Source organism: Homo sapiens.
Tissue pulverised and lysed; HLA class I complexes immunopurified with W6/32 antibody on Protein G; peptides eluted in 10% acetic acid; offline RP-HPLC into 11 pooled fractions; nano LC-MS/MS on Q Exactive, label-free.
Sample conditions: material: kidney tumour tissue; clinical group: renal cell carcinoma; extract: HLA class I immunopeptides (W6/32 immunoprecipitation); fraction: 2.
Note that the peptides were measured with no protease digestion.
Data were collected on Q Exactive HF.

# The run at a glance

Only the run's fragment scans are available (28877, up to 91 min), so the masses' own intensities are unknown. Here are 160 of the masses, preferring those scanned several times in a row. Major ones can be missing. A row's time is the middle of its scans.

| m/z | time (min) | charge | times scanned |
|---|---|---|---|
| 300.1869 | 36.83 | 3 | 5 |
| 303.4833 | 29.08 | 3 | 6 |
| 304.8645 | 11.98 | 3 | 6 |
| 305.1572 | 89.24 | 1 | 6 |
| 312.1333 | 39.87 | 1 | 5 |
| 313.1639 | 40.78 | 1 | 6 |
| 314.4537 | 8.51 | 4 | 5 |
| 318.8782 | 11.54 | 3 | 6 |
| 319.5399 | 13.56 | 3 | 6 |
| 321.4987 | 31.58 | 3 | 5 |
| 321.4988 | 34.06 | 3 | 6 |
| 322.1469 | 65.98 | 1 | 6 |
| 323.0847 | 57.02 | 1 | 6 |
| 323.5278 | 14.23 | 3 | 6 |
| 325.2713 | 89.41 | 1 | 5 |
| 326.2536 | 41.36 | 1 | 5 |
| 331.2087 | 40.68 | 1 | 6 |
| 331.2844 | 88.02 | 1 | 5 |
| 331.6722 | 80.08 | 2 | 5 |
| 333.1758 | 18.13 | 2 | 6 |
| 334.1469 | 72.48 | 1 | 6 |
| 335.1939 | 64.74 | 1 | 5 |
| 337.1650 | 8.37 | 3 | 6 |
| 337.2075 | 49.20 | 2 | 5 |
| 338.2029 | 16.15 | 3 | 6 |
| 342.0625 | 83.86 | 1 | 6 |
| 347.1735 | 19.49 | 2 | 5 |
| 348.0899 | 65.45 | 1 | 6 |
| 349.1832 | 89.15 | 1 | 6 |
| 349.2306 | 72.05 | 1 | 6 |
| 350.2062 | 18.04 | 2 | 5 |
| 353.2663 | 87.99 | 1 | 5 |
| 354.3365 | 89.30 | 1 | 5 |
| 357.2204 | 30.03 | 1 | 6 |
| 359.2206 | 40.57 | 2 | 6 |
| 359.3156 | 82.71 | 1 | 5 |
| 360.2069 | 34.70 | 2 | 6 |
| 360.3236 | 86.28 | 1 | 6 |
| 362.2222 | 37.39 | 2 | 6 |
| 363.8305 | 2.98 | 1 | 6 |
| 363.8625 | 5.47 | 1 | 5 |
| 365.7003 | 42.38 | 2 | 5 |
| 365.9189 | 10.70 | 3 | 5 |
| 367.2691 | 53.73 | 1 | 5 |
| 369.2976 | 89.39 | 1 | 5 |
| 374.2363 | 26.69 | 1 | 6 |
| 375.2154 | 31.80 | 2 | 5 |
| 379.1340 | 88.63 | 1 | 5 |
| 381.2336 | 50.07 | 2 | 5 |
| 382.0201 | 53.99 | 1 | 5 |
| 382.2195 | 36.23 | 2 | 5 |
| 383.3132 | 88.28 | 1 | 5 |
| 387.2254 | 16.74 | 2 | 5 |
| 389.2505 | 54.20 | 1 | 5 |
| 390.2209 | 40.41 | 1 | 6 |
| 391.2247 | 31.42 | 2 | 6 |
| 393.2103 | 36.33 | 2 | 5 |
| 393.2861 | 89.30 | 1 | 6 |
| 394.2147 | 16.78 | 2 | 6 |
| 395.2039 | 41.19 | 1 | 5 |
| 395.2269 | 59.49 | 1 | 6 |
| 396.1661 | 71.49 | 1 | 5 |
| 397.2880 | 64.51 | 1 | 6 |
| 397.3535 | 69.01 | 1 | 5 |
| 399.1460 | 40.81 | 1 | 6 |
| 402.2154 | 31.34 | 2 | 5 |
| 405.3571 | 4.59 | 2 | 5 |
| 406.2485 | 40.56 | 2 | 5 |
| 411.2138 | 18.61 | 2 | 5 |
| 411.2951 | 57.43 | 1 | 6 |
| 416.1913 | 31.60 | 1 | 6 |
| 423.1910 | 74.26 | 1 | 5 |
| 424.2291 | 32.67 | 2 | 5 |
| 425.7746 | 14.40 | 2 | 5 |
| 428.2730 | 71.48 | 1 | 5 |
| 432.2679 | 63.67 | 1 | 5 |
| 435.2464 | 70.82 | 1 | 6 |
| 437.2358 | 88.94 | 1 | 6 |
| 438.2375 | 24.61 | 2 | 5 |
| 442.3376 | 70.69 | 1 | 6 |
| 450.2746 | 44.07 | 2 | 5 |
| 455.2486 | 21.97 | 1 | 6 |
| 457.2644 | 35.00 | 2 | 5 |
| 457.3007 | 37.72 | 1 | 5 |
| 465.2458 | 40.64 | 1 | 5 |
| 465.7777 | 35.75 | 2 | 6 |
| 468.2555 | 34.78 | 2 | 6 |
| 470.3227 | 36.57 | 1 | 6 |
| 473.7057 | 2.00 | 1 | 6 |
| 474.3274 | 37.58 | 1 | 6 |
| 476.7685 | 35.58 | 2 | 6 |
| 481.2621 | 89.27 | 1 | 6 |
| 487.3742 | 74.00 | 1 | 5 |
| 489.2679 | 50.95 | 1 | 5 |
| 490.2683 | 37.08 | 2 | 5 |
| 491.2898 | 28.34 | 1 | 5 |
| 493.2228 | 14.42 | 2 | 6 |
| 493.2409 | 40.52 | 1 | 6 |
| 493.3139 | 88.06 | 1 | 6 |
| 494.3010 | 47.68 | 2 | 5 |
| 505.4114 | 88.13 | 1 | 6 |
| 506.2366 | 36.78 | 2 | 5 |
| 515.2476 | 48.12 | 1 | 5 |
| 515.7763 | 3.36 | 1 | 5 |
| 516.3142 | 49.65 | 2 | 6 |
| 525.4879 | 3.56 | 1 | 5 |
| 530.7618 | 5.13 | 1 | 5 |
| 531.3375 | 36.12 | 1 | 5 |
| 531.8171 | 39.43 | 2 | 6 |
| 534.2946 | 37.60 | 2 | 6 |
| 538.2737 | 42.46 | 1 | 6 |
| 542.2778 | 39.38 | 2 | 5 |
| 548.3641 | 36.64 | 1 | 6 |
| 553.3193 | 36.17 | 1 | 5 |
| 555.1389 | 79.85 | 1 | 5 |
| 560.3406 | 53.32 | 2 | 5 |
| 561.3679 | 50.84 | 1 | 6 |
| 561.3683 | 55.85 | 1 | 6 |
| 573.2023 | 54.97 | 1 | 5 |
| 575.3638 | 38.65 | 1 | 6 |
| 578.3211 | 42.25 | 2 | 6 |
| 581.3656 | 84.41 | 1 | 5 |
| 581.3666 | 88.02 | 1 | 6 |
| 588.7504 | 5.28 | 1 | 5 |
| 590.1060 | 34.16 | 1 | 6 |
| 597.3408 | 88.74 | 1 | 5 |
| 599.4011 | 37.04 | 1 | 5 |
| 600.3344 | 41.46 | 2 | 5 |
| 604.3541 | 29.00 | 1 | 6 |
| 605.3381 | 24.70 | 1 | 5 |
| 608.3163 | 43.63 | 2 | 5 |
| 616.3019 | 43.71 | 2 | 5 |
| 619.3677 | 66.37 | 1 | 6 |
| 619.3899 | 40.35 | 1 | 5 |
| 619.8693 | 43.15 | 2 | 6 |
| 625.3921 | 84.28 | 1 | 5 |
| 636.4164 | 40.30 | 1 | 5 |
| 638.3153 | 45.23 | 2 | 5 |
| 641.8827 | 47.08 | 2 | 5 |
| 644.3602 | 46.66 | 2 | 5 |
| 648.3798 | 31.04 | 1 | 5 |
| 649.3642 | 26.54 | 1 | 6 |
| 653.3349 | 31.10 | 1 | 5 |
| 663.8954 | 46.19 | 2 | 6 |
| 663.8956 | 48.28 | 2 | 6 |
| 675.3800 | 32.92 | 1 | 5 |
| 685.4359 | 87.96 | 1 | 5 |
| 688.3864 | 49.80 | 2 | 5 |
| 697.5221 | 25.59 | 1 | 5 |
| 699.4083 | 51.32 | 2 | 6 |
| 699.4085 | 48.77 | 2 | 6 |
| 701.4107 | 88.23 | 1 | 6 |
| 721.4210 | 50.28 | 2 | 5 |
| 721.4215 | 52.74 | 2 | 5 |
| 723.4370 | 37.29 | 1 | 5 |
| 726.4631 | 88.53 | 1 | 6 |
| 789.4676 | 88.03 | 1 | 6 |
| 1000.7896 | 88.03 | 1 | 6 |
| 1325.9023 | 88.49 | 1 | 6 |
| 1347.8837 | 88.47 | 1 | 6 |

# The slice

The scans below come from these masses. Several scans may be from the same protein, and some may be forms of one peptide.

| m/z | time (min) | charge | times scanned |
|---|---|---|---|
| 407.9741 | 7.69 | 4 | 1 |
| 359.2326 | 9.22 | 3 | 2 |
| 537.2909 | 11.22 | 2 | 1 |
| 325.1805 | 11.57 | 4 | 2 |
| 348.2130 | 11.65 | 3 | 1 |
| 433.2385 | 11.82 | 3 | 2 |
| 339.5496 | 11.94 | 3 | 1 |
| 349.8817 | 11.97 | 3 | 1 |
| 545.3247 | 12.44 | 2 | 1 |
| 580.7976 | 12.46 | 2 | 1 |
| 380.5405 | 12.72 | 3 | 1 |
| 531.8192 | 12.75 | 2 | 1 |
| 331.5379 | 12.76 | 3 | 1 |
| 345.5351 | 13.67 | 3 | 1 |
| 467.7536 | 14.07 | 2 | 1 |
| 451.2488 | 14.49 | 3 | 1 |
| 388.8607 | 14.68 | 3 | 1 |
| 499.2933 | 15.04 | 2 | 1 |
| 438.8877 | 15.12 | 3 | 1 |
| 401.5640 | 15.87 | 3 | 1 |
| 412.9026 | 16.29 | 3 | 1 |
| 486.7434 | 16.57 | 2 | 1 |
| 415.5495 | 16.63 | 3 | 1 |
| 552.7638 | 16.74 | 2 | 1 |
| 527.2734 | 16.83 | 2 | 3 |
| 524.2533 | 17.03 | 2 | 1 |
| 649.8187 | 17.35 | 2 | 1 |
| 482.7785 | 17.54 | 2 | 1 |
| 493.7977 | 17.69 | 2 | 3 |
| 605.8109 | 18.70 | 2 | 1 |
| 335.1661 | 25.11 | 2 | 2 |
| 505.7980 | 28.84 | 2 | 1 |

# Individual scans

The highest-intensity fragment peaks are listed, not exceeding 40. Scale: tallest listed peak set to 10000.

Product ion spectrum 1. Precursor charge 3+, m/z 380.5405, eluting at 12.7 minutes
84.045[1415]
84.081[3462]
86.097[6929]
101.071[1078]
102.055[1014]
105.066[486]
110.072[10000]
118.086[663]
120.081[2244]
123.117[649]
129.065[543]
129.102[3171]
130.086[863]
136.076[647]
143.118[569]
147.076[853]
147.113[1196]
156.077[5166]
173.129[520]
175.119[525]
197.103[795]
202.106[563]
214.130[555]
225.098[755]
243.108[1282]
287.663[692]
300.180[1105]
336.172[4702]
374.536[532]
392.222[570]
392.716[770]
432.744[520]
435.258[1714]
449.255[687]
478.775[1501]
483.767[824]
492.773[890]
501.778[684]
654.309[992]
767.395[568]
Proposed peptide: IQDLNLSLSH
Certainty: fairly confident
Close rivals: nothing close
From: A disintegrin and metalloproteinase with thrombospondin motifs 10 (ADAMTS10, Q9H324)
Identified fragments: imm(Q-NH3) 84.045, imm(L/I) 86.097, imm(Q) 101.071, imm(H) 110.072, y1 156.077, y2-H2O 225.098, y2 243.108, precursor-H2O³⁺ 374.536, y7²⁺ 392.222, b7-NH3 767.395

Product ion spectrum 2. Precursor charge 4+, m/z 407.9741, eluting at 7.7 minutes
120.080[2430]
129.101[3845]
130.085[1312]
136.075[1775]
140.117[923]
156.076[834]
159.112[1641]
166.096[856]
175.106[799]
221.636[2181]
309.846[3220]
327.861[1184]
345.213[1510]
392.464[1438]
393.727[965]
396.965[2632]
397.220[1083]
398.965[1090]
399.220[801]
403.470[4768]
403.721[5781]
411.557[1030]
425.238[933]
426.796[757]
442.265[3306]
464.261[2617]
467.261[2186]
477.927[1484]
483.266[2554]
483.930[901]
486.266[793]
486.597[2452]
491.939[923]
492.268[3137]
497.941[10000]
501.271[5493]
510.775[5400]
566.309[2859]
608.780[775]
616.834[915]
Proposed peptide: no peptide assigned

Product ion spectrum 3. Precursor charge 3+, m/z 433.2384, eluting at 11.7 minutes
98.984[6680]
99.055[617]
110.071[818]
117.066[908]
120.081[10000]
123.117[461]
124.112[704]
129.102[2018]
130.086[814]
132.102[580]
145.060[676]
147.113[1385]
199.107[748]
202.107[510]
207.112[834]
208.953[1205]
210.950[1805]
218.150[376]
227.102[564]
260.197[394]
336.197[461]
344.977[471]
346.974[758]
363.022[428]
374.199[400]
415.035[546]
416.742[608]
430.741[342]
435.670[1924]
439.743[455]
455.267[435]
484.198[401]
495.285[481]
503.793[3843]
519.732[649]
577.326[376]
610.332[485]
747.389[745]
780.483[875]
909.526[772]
Proposed peptide: GSFPENLRHLK
Certainty: confident
Close rivals: nothing close
From: HLA class II histocompatibility antigen gamma chain (CD74, P04233)
Identified fragments: imm(H) 110.071, a2 117.066, imm(F) 120.081, y1-H2O 129.102, y1-NH3 130.086, b2 145.060, y1 147.113, int. PE-CO 199.107, int. PE 227.102, y2 260.197, y8³⁺ 336.197, y7²⁺ 455.267, y8-NH3²⁺ 495.285, y8²⁺ 503.793, y9²⁺ 577.326, int. PENLR 610.332, int. PENLRH 747.389, y6 780.483, y7 909.526

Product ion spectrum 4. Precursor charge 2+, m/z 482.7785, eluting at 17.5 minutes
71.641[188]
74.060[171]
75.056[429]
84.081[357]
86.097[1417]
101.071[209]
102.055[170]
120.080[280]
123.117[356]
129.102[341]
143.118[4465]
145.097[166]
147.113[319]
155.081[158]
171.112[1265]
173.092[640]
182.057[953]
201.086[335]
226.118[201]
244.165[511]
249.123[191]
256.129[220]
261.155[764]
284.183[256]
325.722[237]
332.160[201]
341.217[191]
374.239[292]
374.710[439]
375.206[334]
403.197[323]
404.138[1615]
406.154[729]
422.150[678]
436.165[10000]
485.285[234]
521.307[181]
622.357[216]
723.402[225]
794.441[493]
Proposed peptide: GIATTFINK
Certainty: confident
Close rivals: nothing close
From: Probable ATP-dependent RNA helicase DDX41 (DDX41, Q9UJV9)
Identified fragments: imm(T) 74.060, imm(K-NH3) 84.081, imm(L/I) 86.097, imm(F) 120.080, y1-H2O 129.102, a2 143.118, y1 147.113, b2 171.112, y2 261.155, y3 374.239, y4 521.307, y5 622.357, y6 723.402, y7 794.441

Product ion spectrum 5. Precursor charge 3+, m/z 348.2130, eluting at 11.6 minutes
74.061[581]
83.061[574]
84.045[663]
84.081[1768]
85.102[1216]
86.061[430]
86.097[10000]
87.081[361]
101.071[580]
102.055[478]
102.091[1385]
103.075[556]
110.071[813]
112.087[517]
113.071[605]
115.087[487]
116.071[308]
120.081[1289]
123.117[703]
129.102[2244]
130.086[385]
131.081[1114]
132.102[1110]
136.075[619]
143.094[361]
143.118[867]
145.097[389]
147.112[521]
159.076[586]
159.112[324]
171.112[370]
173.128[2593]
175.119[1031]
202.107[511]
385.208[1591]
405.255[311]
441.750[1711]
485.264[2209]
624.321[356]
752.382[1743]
Proposed peptide: KQTSPQLLK
Certainty: doubtful
Close rivals: nothing close
From: Probable E3 ubiquitin-protein ligase HERC4 (HERC4, Q5GLZ8), if the peptide is right
Identified fragments: y1²⁺ 74.061, imm(Q-NH3) 84.045, imm(K-NH3) 84.081, imm(L/I) 86.097, imm(Q) 101.071, b2-H2O²⁺ 120.081, y1-H2O 129.102, y1-NH3 130.086, y1 147.112

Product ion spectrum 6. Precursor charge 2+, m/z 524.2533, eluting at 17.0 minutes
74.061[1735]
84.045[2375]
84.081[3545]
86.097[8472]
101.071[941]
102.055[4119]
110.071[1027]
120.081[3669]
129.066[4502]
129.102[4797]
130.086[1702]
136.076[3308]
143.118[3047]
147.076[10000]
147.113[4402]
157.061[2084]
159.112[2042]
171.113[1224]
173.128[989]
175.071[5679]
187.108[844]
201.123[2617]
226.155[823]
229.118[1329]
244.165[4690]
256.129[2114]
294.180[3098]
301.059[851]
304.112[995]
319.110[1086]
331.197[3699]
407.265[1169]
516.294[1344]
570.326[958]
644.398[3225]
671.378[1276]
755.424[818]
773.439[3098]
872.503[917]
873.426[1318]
Proposed peptide: SSSDTYLFK
Certainty: confident
Close rivals: nothing close
From: RNA-binding protein 43 (RBM43, Q6ZSC3)
Identified fragments: imm(T) 74.061, imm(K-NH3) 84.081, imm(L/I) 86.097, imm(F) 120.081, y1-H2O 129.102, y1-NH3 130.086, imm(Y) 136.076, a2 147.076, y1 147.113, b2-H2O 157.061, b2 175.071, y2 294.180, int. SDT 304.112, y3 407.265, y4 570.326, y5 671.378, y7 873.426

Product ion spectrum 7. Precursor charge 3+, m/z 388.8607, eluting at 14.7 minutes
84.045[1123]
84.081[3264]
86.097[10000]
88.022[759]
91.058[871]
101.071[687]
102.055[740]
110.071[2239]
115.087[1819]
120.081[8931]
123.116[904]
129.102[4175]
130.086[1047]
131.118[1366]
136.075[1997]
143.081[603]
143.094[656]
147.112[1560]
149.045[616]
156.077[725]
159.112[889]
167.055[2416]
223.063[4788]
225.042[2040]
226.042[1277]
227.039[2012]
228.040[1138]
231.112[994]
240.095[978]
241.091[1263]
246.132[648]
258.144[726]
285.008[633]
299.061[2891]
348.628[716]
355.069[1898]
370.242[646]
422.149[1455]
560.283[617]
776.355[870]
Proposed peptide: LQFSEFHEK
Certainty: fairly confident
Close rivals: nothing close
From: Dual E2 ubiquitin-conjugating enzyme/E3 ubiquitin-protein ligase BIRC6 (BIRC6, Q9NR09)
Identified fragments: imm(E-H2O) 84.045, imm(K-NH3) 84.081, imm(L/I) 86.097, imm(Q) 101.071, imm(E) 102.055, imm(H) 110.071, imm(F) 120.081, y1-H2O 129.102, y1-NH3 130.086, y1 147.112, y2-H2O 258.144, y4 560.283, y6 776.355

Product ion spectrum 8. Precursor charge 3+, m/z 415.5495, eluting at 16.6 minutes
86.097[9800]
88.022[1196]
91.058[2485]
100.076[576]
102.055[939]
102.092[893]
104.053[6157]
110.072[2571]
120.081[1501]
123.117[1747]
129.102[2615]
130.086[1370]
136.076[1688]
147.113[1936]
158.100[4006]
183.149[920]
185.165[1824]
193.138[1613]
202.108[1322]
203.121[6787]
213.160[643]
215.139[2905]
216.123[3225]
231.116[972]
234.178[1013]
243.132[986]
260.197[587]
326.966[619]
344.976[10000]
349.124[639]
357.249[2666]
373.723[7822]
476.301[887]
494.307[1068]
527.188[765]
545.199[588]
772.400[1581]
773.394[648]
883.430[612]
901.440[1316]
Proposed peptide: MVLEYDHPLK
Certainty: confident
Close rivals: nothing close
From: Nck-associated protein 1-like (NCKAP1L, P55160)
Identified fragments: imm(L/I) 86.097, imm(E) 102.055, imm(M) 104.053, imm(H) 110.072, y1-H2O 129.102, y1-NH3 130.086, imm(Y) 136.076, y1 147.113, int. VL-CO 185.165, a2 203.121, int. VL 213.160, int. LE-CO 215.139, b2 231.116, int. LE 243.132, y2 260.197, y3 357.249, y4-H2O 476.301, y4 494.307, int. EYDH 545.199, y6 772.400, y7-H2O 883.430, y7 901.440

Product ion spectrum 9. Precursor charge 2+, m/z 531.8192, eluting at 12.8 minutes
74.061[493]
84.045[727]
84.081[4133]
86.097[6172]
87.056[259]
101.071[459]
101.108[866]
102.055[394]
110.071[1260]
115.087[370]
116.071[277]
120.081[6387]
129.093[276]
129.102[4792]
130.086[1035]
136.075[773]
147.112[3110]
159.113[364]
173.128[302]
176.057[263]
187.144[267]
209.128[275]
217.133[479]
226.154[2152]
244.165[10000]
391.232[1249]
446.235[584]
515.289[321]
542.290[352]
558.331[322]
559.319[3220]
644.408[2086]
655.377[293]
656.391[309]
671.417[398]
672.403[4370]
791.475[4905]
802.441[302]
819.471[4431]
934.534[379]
Proposed peptide: RSTTIIFPK
Certainty: confident
Close rivals: nothing close
From: Refilin-A (RFLNA, Q6ZTI6)
Identified fragments: imm(T) 74.061, imm(K-NH3) 84.081, imm(L/I) 86.097, imm(K) 101.108, imm(F) 120.081, y1-H2O 129.102, y1-NH3 130.086, y1 147.112, y2-H2O 226.154, y2 244.165, y3 391.232, b4 446.235, b5-NH3 542.290, b5 559.319, a6 644.408, b6-NH3 655.377, b6 672.403, a7 791.475, b7-NH3 802.441, b7 819.471

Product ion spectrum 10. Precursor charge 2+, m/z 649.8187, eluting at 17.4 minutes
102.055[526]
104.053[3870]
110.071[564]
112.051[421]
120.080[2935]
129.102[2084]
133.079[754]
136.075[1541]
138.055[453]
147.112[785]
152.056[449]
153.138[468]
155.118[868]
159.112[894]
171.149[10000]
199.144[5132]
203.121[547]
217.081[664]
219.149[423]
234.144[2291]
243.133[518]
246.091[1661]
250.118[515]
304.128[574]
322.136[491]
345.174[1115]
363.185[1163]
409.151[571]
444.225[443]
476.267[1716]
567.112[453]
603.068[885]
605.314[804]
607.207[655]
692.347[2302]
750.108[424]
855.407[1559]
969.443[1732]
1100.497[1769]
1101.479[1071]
Proposed peptide: VVMNYSEIESK
Certainty: confident
Close rivals: nothing close
From: Clathrin interactor 1 (CLINT1, Q14677)
Identified fragments: imm(E) 102.055, imm(M) 104.053, y1-H2O 129.102, imm(Y) 136.075, y1 147.112, a2 171.149, b2 199.144, int. SE 217.081, y2 234.144, int. EI 243.133, int. MN 246.091, y3-H2O 345.174, y3 363.185, int. MNY 409.151, b4 444.225, y4 476.267, y5 605.314, y6 692.347, y7 855.407, y8 969.443, y9 1100.497

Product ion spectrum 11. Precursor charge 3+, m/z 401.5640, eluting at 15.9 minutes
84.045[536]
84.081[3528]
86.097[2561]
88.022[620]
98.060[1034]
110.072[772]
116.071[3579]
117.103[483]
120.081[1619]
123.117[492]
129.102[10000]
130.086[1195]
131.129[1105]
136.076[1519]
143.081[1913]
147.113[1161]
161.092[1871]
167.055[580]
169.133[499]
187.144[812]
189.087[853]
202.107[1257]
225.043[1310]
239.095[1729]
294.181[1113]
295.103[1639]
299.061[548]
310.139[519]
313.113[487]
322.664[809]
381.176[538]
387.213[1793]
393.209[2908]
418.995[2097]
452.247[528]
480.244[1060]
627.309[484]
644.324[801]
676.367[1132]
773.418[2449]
Proposed peptide: STLKPPDAVFK
Certainty: confident
Close rivals: nothing close
From: Alpha-1B adrenergic receptor (ADRA1B, P35368)
Identified fragments: imm(K-NH3) 84.081, imm(L/I) 86.097, imm(F) 120.081, y1-H2O 129.102, y1-NH3 130.086, y1 147.113, a2 161.092, b2 189.087, y2 294.181, int. PPD 310.139, int. PPDA 381.176, y7²⁺ 387.213, int. PPDAV 480.244, int. PPDAVF 627.309, y6 676.367, y7 773.418

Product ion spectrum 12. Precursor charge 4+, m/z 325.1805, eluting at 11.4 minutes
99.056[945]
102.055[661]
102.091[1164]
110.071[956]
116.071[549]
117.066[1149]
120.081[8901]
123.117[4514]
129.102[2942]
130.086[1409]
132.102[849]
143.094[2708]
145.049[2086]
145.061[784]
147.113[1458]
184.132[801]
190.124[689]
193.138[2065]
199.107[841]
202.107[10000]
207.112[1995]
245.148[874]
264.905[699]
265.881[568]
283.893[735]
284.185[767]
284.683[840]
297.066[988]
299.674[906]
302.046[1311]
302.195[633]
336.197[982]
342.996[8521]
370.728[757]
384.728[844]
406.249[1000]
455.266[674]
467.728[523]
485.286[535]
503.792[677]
The same neutral mass as scan 3, in a different charge state and at about the same time. Shared peaks include that scan's b2, y1, y7²⁺, y8²⁺ and y8³⁺.
Proposed peptide: GSFPENLRHLK
Certainty: fairly confident
Close rivals: nothing close
From: HLA class II histocompatibility antigen gamma chain (CD74, P04233)
Identified fragments: imm(E) 102.055, imm(H) 110.071, a2 117.066, imm(F) 120.081, y1-H2O 129.102, y1-NH3 130.086, b2 145.061, y1 147.113, y8³⁺ 336.197, y7²⁺ 455.266, y8²⁺ 503.792

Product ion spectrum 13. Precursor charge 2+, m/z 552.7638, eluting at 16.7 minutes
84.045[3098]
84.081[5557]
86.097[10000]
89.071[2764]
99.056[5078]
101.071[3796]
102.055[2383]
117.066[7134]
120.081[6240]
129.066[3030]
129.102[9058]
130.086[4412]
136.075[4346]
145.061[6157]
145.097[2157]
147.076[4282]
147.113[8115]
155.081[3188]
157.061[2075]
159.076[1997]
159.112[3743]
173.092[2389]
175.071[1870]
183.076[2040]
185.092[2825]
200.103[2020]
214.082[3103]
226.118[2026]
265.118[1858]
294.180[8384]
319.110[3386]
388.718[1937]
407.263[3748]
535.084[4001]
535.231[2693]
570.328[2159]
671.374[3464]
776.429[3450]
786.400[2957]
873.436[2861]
Against scan 6, the neutral mass is about 57.02 Da heavier. Shared peaks include that scan's y1, y2, y3, y4, y5 and y7.
Proposed peptide: GSSSDTYLFK
Certainty: confident
Close rivals: nothing close
From: RNA-binding protein 43 (RBM43, Q6ZSC3)
Identified fragments: imm(K-NH3) 84.081, imm(L/I) 86.097, a2 117.066, imm(F) 120.081, y1-H2O 129.102, y1-NH3 130.086, imm(Y) 136.075, b2 145.061, int. SS-CO 147.076, y1 147.113, int. SS-H2O 157.061, int. SS 175.071, b3-H2O 214.082, int. TY 265.118, y2 294.180, y3 407.263, y4 570.328, y5 671.374, y6 786.400, y7 873.436

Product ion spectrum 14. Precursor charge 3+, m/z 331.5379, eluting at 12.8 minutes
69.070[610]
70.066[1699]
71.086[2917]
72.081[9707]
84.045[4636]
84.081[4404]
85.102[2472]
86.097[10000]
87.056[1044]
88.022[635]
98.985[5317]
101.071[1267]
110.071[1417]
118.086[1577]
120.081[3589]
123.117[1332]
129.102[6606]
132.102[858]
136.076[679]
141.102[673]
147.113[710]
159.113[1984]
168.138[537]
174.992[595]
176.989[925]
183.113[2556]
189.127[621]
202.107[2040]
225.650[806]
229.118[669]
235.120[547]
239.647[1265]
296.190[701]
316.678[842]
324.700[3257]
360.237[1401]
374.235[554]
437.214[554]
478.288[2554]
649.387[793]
Proposed peptide: RLAHLGVQV
Certainty: confident
Close rivals: nothing close
From: Dolichyl-diphosphooligosaccharide--protein glycosyltransferase subunit 1 (RPN1, P04843)
Identified fragments: imm(V) 72.081, imm(Q-NH3) 84.045, imm(L/I) 86.097, imm(Q) 101.071, imm(H) 110.071, y1 118.086, y2-NH3 229.118, b4²⁺ 239.647, b5²⁺ 296.190, b6²⁺ 324.700, b7²⁺ 374.235, b4 478.288

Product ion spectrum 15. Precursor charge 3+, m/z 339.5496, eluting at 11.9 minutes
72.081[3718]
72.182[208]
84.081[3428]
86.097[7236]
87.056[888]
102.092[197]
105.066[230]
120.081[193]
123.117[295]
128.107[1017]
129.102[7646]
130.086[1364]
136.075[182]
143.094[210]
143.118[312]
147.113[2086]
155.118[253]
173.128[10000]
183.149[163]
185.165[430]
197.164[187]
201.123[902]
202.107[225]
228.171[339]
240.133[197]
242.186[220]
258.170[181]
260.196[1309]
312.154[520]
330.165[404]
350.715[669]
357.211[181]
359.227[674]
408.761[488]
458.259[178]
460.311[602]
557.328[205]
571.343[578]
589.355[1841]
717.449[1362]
Proposed peptide: KEVLSSILK
Certainty: confident
Close rivals: nothing close
From: Protein virilizer homolog (VIRMA, Q69YN4)
Identified fragments: imm(V) 72.081, imm(K-NH3) 84.081, imm(L/I) 86.097, y1-H2O 129.102, y1-NH3 130.086, y1 147.113, b2-H2O 240.133, y2-H2O 242.186, y2 260.196, b3 357.211, y4 460.311, b5 557.328

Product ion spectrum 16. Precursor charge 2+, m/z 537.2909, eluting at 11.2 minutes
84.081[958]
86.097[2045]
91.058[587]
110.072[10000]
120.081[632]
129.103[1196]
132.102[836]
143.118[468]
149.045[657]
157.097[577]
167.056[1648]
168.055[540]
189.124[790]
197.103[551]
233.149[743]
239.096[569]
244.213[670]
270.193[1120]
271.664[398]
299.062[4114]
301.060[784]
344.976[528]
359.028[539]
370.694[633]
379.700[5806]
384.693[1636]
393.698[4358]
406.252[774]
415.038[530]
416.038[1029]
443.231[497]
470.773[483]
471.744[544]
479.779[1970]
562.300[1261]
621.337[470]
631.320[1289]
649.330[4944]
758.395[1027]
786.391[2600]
Proposed peptide: RIYESHVGI
Certainty: confident
Close rivals: nothing close
From: 1,4-alpha-glucan-branching enzyme (GBE1, Q04446)
Identified fragments: imm(L/I) 86.097, imm(H) 110.072, int. VG-CO 129.103, y1 132.102, int. VG 157.097, y2 189.124, b2 270.193, b6-H2O²⁺ 384.693, b6²⁺ 393.698, b7²⁺ 443.231, b8²⁺ 471.744, b4 562.300, a5 621.337, b5-H2O 631.320, b5 649.330, a6 758.395, b6 786.391

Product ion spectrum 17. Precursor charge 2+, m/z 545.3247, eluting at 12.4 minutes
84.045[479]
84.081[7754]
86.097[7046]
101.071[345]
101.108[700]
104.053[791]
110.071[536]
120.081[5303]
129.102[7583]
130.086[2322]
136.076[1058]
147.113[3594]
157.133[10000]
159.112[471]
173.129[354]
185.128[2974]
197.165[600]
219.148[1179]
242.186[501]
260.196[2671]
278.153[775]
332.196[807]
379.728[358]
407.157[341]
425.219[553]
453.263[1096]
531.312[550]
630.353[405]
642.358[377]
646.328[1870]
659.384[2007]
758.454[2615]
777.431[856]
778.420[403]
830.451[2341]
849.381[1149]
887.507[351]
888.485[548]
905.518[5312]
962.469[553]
Proposed peptide: AIFVQRDLK
Certainty: confident
Close rivals: nothing close
From: Plasminogen activator inhibitor 1 (SERPINE1, P05121)
Identified fragments: imm(Q-NH3) 84.045, imm(K-NH3) 84.081, imm(L/I) 86.097, imm(Q) 101.071, imm(K) 101.108, imm(F) 120.081, y1-H2O 129.102, y1-NH3 130.086, y1 147.113, a2 157.133, b2 185.128, y2-H2O 242.186, y2 260.196, b3 332.196, y6²⁺ 379.728, y7²⁺ 453.263, y5-NH3 642.358, y5 659.384, y6 758.454, b7 830.451, y7-H2O 887.507, y7-NH3 888.485, y7 905.518

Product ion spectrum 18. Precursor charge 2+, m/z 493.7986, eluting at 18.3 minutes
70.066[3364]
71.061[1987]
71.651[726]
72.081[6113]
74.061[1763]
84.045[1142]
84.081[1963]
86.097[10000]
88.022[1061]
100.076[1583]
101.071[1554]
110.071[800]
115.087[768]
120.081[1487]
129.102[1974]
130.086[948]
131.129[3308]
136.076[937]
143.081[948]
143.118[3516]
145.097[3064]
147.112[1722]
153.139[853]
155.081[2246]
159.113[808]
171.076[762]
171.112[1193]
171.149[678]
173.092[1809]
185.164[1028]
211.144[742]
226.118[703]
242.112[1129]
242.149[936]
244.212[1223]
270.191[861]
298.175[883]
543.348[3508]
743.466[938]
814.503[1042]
Proposed peptide: ATASIPSLVK
Certainty: fairly confident
Close rivals: nothing close
From: Lipoyl amidotransferase LIPT1, mitochondrial (LIPT1, Q9Y234)
Identified fragments: imm(P) 70.066, imm(V) 72.081, imm(T) 74.061, imm(K-NH3) 84.081, imm(L/I) 86.097, y1-H2O 129.102, y1-NH3 130.086, a2 145.097, y1 147.112, b2-H2O 155.081, b2 173.092, int. IP 211.144, b3-H2O 226.118, int. SIP 298.175, y5 543.348, y7 743.466, y8 814.503

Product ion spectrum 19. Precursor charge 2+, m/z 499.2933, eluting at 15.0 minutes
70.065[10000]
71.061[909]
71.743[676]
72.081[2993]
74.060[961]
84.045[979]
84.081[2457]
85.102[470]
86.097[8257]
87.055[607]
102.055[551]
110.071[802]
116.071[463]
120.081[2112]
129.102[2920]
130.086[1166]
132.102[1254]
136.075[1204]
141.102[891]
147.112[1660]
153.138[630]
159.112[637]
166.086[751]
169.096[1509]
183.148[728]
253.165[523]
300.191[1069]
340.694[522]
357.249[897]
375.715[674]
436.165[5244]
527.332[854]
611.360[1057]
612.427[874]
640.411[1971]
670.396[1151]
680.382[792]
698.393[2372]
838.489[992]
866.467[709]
Proposed peptide: IRNLNSPAL
Certainty: fairly confident
Close rivals: nothing close
From: GPI ethanolamine phosphate transferase 2, catalytic subunit (PIGG, Q5H8A4)
Identified fragments: imm(P) 70.065, imm(L/I) 86.097, imm(N) 87.055, y1 132.102, b2-NH3 253.165, y3 300.191, b6-H2O²⁺ 340.694, b5 611.360, a6 670.396, b6-H2O 680.382, b6 698.393

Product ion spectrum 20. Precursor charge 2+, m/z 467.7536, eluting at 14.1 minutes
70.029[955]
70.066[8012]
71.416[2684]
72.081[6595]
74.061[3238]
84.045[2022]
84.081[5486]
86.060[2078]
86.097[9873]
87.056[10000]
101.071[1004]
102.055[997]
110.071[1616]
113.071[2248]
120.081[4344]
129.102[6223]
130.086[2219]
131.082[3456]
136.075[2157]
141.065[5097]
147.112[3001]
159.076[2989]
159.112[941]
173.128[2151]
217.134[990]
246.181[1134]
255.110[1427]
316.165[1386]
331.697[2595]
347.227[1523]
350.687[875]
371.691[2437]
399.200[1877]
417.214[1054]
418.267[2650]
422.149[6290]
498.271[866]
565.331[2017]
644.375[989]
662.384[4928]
Proposed peptide: GTNPFATVK
Certainty: confident
Close rivals: nothing close
From: BAR/IMD domain-containing adapter protein 2-like 2 (BAIAP2L2, Q6UXY1)
Identified fragments: imm(P) 70.066, imm(V) 72.081, imm(T) 74.061, imm(K-NH3) 84.081, imm(N) 87.056, imm(F) 120.081, y1-H2O 129.102, y1-NH3 130.086, a2 131.082, b2-H2O 141.065, y1 147.112, b2 159.076, y2 246.181, b3-H2O 255.110, int. PFA 316.165, y6²⁺ 331.697, y3 347.227, int. PFAT 417.214, y4 418.267, y5 565.331, y6-H2O 644.375, y6 662.384

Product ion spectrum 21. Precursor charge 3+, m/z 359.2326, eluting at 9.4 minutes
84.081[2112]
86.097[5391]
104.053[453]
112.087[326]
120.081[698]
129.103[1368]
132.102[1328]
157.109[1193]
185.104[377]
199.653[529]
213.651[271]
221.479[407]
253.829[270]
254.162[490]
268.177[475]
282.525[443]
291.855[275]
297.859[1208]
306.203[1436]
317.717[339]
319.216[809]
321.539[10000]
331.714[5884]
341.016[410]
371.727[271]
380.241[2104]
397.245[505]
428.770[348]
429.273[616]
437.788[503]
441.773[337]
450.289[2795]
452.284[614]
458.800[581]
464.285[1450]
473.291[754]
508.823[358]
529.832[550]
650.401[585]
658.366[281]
Proposed peptide: RRLPRPPAI
Certainty: fairly confident
Close rivals: nothing close
From: Nuclear receptor coactivator 1 (NCOA1, Q15788)
Identified fragments: imm(L/I) 86.097, imm(R-NH3) 112.087, y1 132.102, b2²⁺ 157.109, b3²⁺ 213.651, b5-NH3²⁺ 331.714, b6-NH3²⁺ 380.241, y4 397.245, b7-NH3²⁺ 428.770, b8-NH3²⁺ 464.285, y6 650.401

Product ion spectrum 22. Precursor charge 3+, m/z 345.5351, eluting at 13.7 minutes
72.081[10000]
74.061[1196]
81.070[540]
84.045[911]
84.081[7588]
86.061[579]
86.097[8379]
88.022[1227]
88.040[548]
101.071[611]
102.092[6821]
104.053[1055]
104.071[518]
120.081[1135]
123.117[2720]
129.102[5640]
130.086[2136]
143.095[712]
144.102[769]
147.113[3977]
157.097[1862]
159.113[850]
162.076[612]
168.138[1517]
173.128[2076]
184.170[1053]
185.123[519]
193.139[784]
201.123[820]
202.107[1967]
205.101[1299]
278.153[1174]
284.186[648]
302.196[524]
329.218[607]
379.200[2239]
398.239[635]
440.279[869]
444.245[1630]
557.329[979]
Proposed peptide: KSLDLVTMK
Certainty: confident
Close rivals: nothing close
From: Septin-6 (SEPTIN6, Q14141) (or a close relative)
Identified fragments: imm(V) 72.081, y1²⁺ 74.061, imm(K-NH3) 84.081, imm(L/I) 86.097, imm(D) 88.040, imm(M) 104.053, y1-H2O 129.102, y1-NH3 130.086, y1 147.113, int. SL-CO 173.128, int. SL 201.123, y2 278.153, b3 329.218, y3 379.200, b4 444.245, b5 557.329

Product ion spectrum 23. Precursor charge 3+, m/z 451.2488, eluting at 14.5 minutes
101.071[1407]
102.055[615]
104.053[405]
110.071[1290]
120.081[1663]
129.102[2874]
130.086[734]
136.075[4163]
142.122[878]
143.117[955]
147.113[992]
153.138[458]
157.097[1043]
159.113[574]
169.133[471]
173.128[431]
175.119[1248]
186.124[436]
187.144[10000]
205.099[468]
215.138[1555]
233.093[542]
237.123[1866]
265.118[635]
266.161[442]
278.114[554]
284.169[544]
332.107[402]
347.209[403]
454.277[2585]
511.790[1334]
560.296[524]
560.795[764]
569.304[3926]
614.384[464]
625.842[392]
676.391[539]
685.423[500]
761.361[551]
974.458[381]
Proposed peptide: TIDDTISKFRR
Certainty: confident
Close rivals: nothing close
From: Clathrin interactor 1 (CLINT1, Q14677)
Identified fragments: imm(F) 120.081, y1 175.119, a2 187.144, b2 215.138, int. DDT 332.107, y5²⁺ 347.209, y7²⁺ 454.277, y8²⁺ 511.790, y9-H2O²⁺ 560.296, y9-NH3²⁺ 560.795, y9²⁺ 569.304, y10²⁺ 625.842, y5-NH3 676.391

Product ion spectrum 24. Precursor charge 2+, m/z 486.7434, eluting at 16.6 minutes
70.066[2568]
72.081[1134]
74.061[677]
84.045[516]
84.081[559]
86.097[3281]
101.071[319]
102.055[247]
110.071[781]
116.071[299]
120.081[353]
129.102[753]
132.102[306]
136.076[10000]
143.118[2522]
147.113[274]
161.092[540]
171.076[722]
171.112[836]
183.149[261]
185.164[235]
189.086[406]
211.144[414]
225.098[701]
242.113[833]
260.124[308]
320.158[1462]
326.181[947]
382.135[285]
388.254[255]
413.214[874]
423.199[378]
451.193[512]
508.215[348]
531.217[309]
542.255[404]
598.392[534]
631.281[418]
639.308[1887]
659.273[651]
Proposed peptide: GLYPESHGI
Certainty: confident
Close rivals: nothing close
From: Ectonucleotide pyrophosphatase/phosphodiesterase family member 1 (ENPP1, P22413) (or a close relative)
Identified fragments: imm(P) 70.066, imm(E-H2O) 84.045, imm(L/I) 86.097, imm(E) 102.055, imm(H) 110.071, y1 132.102, imm(Y) 136.076, a2 143.118, b2 171.112, int. SH 225.098, y6²⁺ 320.158, y3 326.181, y4 413.214, int. PESH 451.193, int. PESHG 508.215, y5 542.255, y6 639.308

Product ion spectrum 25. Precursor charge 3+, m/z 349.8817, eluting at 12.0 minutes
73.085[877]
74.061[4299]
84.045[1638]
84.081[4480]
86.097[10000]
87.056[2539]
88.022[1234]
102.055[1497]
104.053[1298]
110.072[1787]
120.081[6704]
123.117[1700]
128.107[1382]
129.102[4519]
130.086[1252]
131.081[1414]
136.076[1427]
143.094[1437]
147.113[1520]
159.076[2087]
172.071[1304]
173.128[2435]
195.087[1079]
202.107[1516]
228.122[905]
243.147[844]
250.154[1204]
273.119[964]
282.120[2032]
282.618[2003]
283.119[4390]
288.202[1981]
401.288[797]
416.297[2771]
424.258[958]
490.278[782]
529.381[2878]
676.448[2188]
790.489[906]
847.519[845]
Proposed peptide: VTGNFILRK
Certainty: confident
Close rivals: nothing close
From: F-box only protein 22 (FBXO22, Q8NEZ5)
Identified fragments: y1²⁺ 74.061, imm(K-NH3) 84.081, imm(L/I) 86.097, imm(N) 87.056, imm(F) 120.081, y1-H2O 129.102, y1-NH3 130.086, int. TG-CO 131.081, y1 147.113, int. TG 159.076, int. GN 172.071, a2 173.128, int. TGN 273.119, y3 416.297, y7²⁺ 424.258, y4 529.381, y5 676.448, y6 790.489, y7 847.519

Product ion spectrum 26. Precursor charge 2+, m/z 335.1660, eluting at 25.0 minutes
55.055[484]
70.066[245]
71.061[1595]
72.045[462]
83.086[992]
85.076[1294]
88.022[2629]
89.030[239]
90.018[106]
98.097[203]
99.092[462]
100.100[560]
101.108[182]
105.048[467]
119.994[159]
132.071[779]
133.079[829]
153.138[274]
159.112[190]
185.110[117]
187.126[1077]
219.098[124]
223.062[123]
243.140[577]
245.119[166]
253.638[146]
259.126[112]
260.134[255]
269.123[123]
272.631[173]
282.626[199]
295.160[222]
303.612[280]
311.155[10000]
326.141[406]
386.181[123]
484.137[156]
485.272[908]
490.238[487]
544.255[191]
Proposed peptide: unassigned

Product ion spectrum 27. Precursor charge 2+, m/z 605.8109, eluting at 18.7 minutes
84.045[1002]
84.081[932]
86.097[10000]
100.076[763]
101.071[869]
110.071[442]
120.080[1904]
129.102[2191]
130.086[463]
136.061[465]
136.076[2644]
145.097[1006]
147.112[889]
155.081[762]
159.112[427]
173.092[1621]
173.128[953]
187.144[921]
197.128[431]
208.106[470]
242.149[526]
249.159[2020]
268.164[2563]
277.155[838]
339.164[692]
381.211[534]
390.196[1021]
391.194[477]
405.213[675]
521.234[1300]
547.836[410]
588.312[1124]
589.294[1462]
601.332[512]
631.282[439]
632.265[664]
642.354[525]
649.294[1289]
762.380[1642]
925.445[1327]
Proposed peptide: ATLYIQMNEK
Certainty: confident
Close rivals: nothing close
From: E3 SUMO-protein ligase PIAS1 (PIAS1, O75925)
Identified fragments: imm(E-H2O) 84.045, imm(K-NH3) 84.081, imm(L/I) 86.097, imm(Q) 101.071, y1-H2O 129.102, y1-NH3 130.086, imm(Y) 136.076, a2 145.097, y1 147.112, b2-H2O 155.081, b2 173.092, int. IQ 242.149, int. LY-CO 249.159, b3-H2O 268.164, int. LY 277.155, y3 390.196, int. YIQ 405.213, y4 521.234, y5-H2O 631.282, y5-NH3 632.265, y5 649.294, y6 762.380, y7 925.445

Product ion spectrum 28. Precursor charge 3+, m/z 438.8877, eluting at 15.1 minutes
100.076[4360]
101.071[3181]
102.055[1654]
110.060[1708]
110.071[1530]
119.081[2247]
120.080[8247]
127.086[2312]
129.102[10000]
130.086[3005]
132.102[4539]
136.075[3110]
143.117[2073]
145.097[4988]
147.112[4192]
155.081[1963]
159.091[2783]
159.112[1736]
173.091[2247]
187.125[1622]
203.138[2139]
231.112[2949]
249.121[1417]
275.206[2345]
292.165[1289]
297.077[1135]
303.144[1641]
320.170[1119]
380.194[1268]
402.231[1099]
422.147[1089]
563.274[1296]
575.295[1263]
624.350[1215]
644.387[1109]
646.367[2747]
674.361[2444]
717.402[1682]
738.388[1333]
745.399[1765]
Proposed peptide: ATQFENWYKK
Certainty: confident
Close rivals: nothing close
From: Beta-glucuronidase (GUSB, P08236)
Identified fragments: imm(Q) 101.071, imm(E) 102.055, imm(F) 120.080, y1-H2O 129.102, y1-NH3 130.086, imm(Y) 136.075, a2 145.097, y1 147.112, b2-H2O 155.081, imm(W) 159.091, b2 173.091, y2 275.206, y8-NH3²⁺ 563.274, y4 624.350, y5 738.388

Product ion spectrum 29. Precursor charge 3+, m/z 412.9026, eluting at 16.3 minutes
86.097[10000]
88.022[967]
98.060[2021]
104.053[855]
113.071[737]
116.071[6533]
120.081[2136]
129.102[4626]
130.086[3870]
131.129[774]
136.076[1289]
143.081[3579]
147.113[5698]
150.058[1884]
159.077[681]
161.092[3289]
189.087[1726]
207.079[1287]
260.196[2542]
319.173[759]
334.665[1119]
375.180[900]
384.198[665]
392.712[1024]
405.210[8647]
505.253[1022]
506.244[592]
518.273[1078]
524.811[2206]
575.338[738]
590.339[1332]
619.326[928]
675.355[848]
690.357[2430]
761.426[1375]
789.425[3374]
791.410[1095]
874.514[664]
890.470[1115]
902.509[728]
Proposed peptide: STFRVDTAVIK
Certainty: fairly confident
Close rivals: nothing close
From: Eukaryotic translation initiation factor 4 gamma 3 (EIF4G3, O43432)
Identified fragments: imm(L/I) 86.097, imm(F) 120.081, y1-H2O 129.102, y1-NH3 130.086, y1 147.113, a2 161.092, b2 189.087, y2 260.196, int. FRVD 518.273, y9²⁺ 524.811, y10²⁺ 575.338

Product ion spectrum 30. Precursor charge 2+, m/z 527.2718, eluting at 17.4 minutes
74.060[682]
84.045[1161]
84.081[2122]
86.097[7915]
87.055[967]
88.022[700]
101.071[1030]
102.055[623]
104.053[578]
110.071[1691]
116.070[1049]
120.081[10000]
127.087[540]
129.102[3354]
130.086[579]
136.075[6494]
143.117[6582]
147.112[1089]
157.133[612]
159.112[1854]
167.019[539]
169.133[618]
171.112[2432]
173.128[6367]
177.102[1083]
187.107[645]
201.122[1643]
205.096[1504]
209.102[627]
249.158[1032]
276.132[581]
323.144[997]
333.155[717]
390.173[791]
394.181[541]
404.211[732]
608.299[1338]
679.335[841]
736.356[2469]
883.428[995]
Proposed peptide: AVFGAGFQEK
Certainty: confident
Close rivals: nothing close
From: Ubiquitin-like modifier-activating enzyme 7 (UBA7, P41226)
Identified fragments: imm(E-H2O) 84.045, imm(K-NH3) 84.081, imm(Q) 101.071, imm(E) 102.055, imm(F) 120.081, y1-H2O 129.102, y1-NH3 130.086, a2 143.117, y1 147.112, b2 171.112, int. FGA 276.132, int. GFQ 333.155, y3 404.211, y5 608.299, y6 679.335, y7 736.356, y8 883.428

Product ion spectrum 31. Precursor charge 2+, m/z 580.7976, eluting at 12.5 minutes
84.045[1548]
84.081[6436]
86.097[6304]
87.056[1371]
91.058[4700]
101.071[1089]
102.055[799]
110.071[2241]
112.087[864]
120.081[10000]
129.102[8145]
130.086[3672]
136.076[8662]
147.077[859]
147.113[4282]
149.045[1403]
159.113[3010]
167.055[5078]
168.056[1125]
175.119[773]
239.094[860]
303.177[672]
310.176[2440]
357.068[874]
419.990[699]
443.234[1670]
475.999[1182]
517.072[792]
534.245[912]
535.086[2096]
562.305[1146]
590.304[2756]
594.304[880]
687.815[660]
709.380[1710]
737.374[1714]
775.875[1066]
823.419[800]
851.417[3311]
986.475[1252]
Proposed peptide: RSAQFFNYK
Certainty: fairly confident
Close rivals: nothing close
From: Procollagen-lysine,2-oxoglutarate 5-dioxygenase 1 (PLOD1, Q02809)
Identified fragments: imm(Q-NH3) 84.045, imm(K-NH3) 84.081, imm(N) 87.056, imm(Q) 101.071, imm(R-NH3) 112.087, imm(F) 120.081, y1-H2O 129.102, y1-NH3 130.086, imm(Y) 136.076, y1 147.113, y2 310.176, b4 443.234, a5 562.305, b5 590.304, a6 709.380, b6 737.374, a7 823.419, b7 851.417, y8-H2O 986.475

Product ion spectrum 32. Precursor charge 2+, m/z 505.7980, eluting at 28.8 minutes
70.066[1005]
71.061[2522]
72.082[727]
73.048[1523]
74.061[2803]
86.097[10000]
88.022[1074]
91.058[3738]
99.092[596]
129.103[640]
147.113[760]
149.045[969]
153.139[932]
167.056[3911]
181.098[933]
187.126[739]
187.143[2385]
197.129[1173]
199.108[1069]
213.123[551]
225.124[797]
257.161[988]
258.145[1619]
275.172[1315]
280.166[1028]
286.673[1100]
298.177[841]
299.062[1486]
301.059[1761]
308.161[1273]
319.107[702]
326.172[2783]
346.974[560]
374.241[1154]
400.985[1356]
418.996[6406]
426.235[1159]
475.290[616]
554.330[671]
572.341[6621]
Proposed peptide: [-17.0265]-QITLPTVQK
Certainty: confident
Close rivals: nothing close
From: Protein Niban 1 (NIBAN1, Q9BZQ8)
Identified fragments: imm(P) 70.066, imm(V) 72.082, imm(T) 74.061, imm(L/I) 86.097, y1-H2O 129.103, y1 147.113, int. PT-H2O 181.098, a2 197.129, int. PT 199.108, b2 225.124, y2-H2O 257.161, y2-NH3 258.145, y2 275.172, y5²⁺ 286.673, a3 298.177, b3-H2O 308.161, b3 326.172, y3 374.241, int. PTVQ 426.235, y4 475.290, y5-H2O 554.330, y5 572.341

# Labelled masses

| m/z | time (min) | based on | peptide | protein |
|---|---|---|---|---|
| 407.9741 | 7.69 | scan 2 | unassigned | - |
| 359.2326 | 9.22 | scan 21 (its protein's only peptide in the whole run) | RRLPRPPAI | NCOA1 (rests on one peptide) |
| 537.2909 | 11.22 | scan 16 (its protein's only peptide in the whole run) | RIYESHVGI | GBE1 (rests on one peptide) |
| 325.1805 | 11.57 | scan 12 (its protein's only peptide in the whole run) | GSFPENLRHLK | CD74 (rests on one peptide) |
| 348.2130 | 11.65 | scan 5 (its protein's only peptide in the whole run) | KQTSPQLLK (only a guess) | HERC4, if the peptide is right (rests on one peptide) |
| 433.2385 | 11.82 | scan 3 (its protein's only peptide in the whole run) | GSFPENLRHLK | CD74 (rests on one peptide) |
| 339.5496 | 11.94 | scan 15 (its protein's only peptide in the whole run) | KEVLSSILK | VIRMA (rests on one peptide) |
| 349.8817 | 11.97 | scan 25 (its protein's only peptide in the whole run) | VTGNFILRK | FBXO22 (rests on one peptide) |
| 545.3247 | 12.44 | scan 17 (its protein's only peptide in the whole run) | AIFVQRDLK | SERPINE1 (rests on one peptide) |
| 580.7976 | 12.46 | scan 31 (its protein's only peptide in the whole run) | RSAQFFNYK | PLOD1 (rests on one peptide) |
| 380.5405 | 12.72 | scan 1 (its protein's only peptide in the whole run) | IQDLNLSLSH | ADAMTS10 (rests on one peptide) |
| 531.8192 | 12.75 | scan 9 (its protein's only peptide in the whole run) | RSTTIIFPK | RFLNA (rests on one peptide) |
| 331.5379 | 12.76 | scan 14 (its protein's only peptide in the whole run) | RLAHLGVQV | RPN1 (rests on one peptide) |
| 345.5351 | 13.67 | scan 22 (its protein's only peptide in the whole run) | KSLDLVTMK | SEPTIN6 (or a close relative) (rests on one peptide) |
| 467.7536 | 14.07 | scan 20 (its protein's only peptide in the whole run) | GTNPFATVK | BAIAP2L2 (rests on one peptide) |
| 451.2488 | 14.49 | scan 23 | TIDDTISKFRR | CLINT1 |
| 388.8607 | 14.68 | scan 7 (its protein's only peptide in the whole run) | LQFSEFHEK | BIRC6 (rests on one peptide) |
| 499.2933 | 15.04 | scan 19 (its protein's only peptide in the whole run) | IRNLNSPAL | PIGG (rests on one peptide) |
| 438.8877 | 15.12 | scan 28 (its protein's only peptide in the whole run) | ATQFENWYKK | GUSB (rests on one peptide) |
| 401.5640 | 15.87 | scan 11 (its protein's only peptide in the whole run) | STLKPPDAVFK | ADRA1B (rests on one peptide) |
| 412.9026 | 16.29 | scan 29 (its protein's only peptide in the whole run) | STFRVDTAVIK | EIF4G3 (rests on one peptide) |
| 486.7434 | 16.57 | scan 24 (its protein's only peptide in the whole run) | GLYPESHGI | ENPP1 (or a close relative) (rests on one peptide) |
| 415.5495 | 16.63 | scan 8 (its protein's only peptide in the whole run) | MVLEYDHPLK | NCKAP1L (rests on one peptide) |
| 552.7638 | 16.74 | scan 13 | GSSSDTYLFK | RBM43 |
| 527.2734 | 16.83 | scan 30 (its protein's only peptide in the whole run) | AVFGAGFQEK | UBA7 (rests on one peptide) |
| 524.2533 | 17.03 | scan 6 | SSSDTYLFK | RBM43 |
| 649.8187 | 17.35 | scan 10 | VVMNYSEIESK | CLINT1 |
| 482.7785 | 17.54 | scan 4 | GIATTFINK | DDX41 |
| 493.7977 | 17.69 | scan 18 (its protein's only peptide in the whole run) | ATASIPSLVK | LIPT1 (rests on one peptide) |
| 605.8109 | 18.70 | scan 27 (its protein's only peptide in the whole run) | ATLYIQMNEK | PIAS1 (rests on one peptide) |
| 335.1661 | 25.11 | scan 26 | unassigned | - |
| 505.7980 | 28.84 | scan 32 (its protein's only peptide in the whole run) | [-17.0265]-QITLPTVQK | NIBAN1 (rests on one peptide) |

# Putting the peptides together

- Scans 6 and 13: 2 peptides of RNA-binding protein 43 (RBM43, Q6ZSC3). These scans cover residues 336-345 of its 357 residues.
- Scans 10 and 23: 2 peptides of Clathrin interactor 1 (CLINT1, Q14677). These scans cover residues 17-27 and 211-221 of its 625 residues.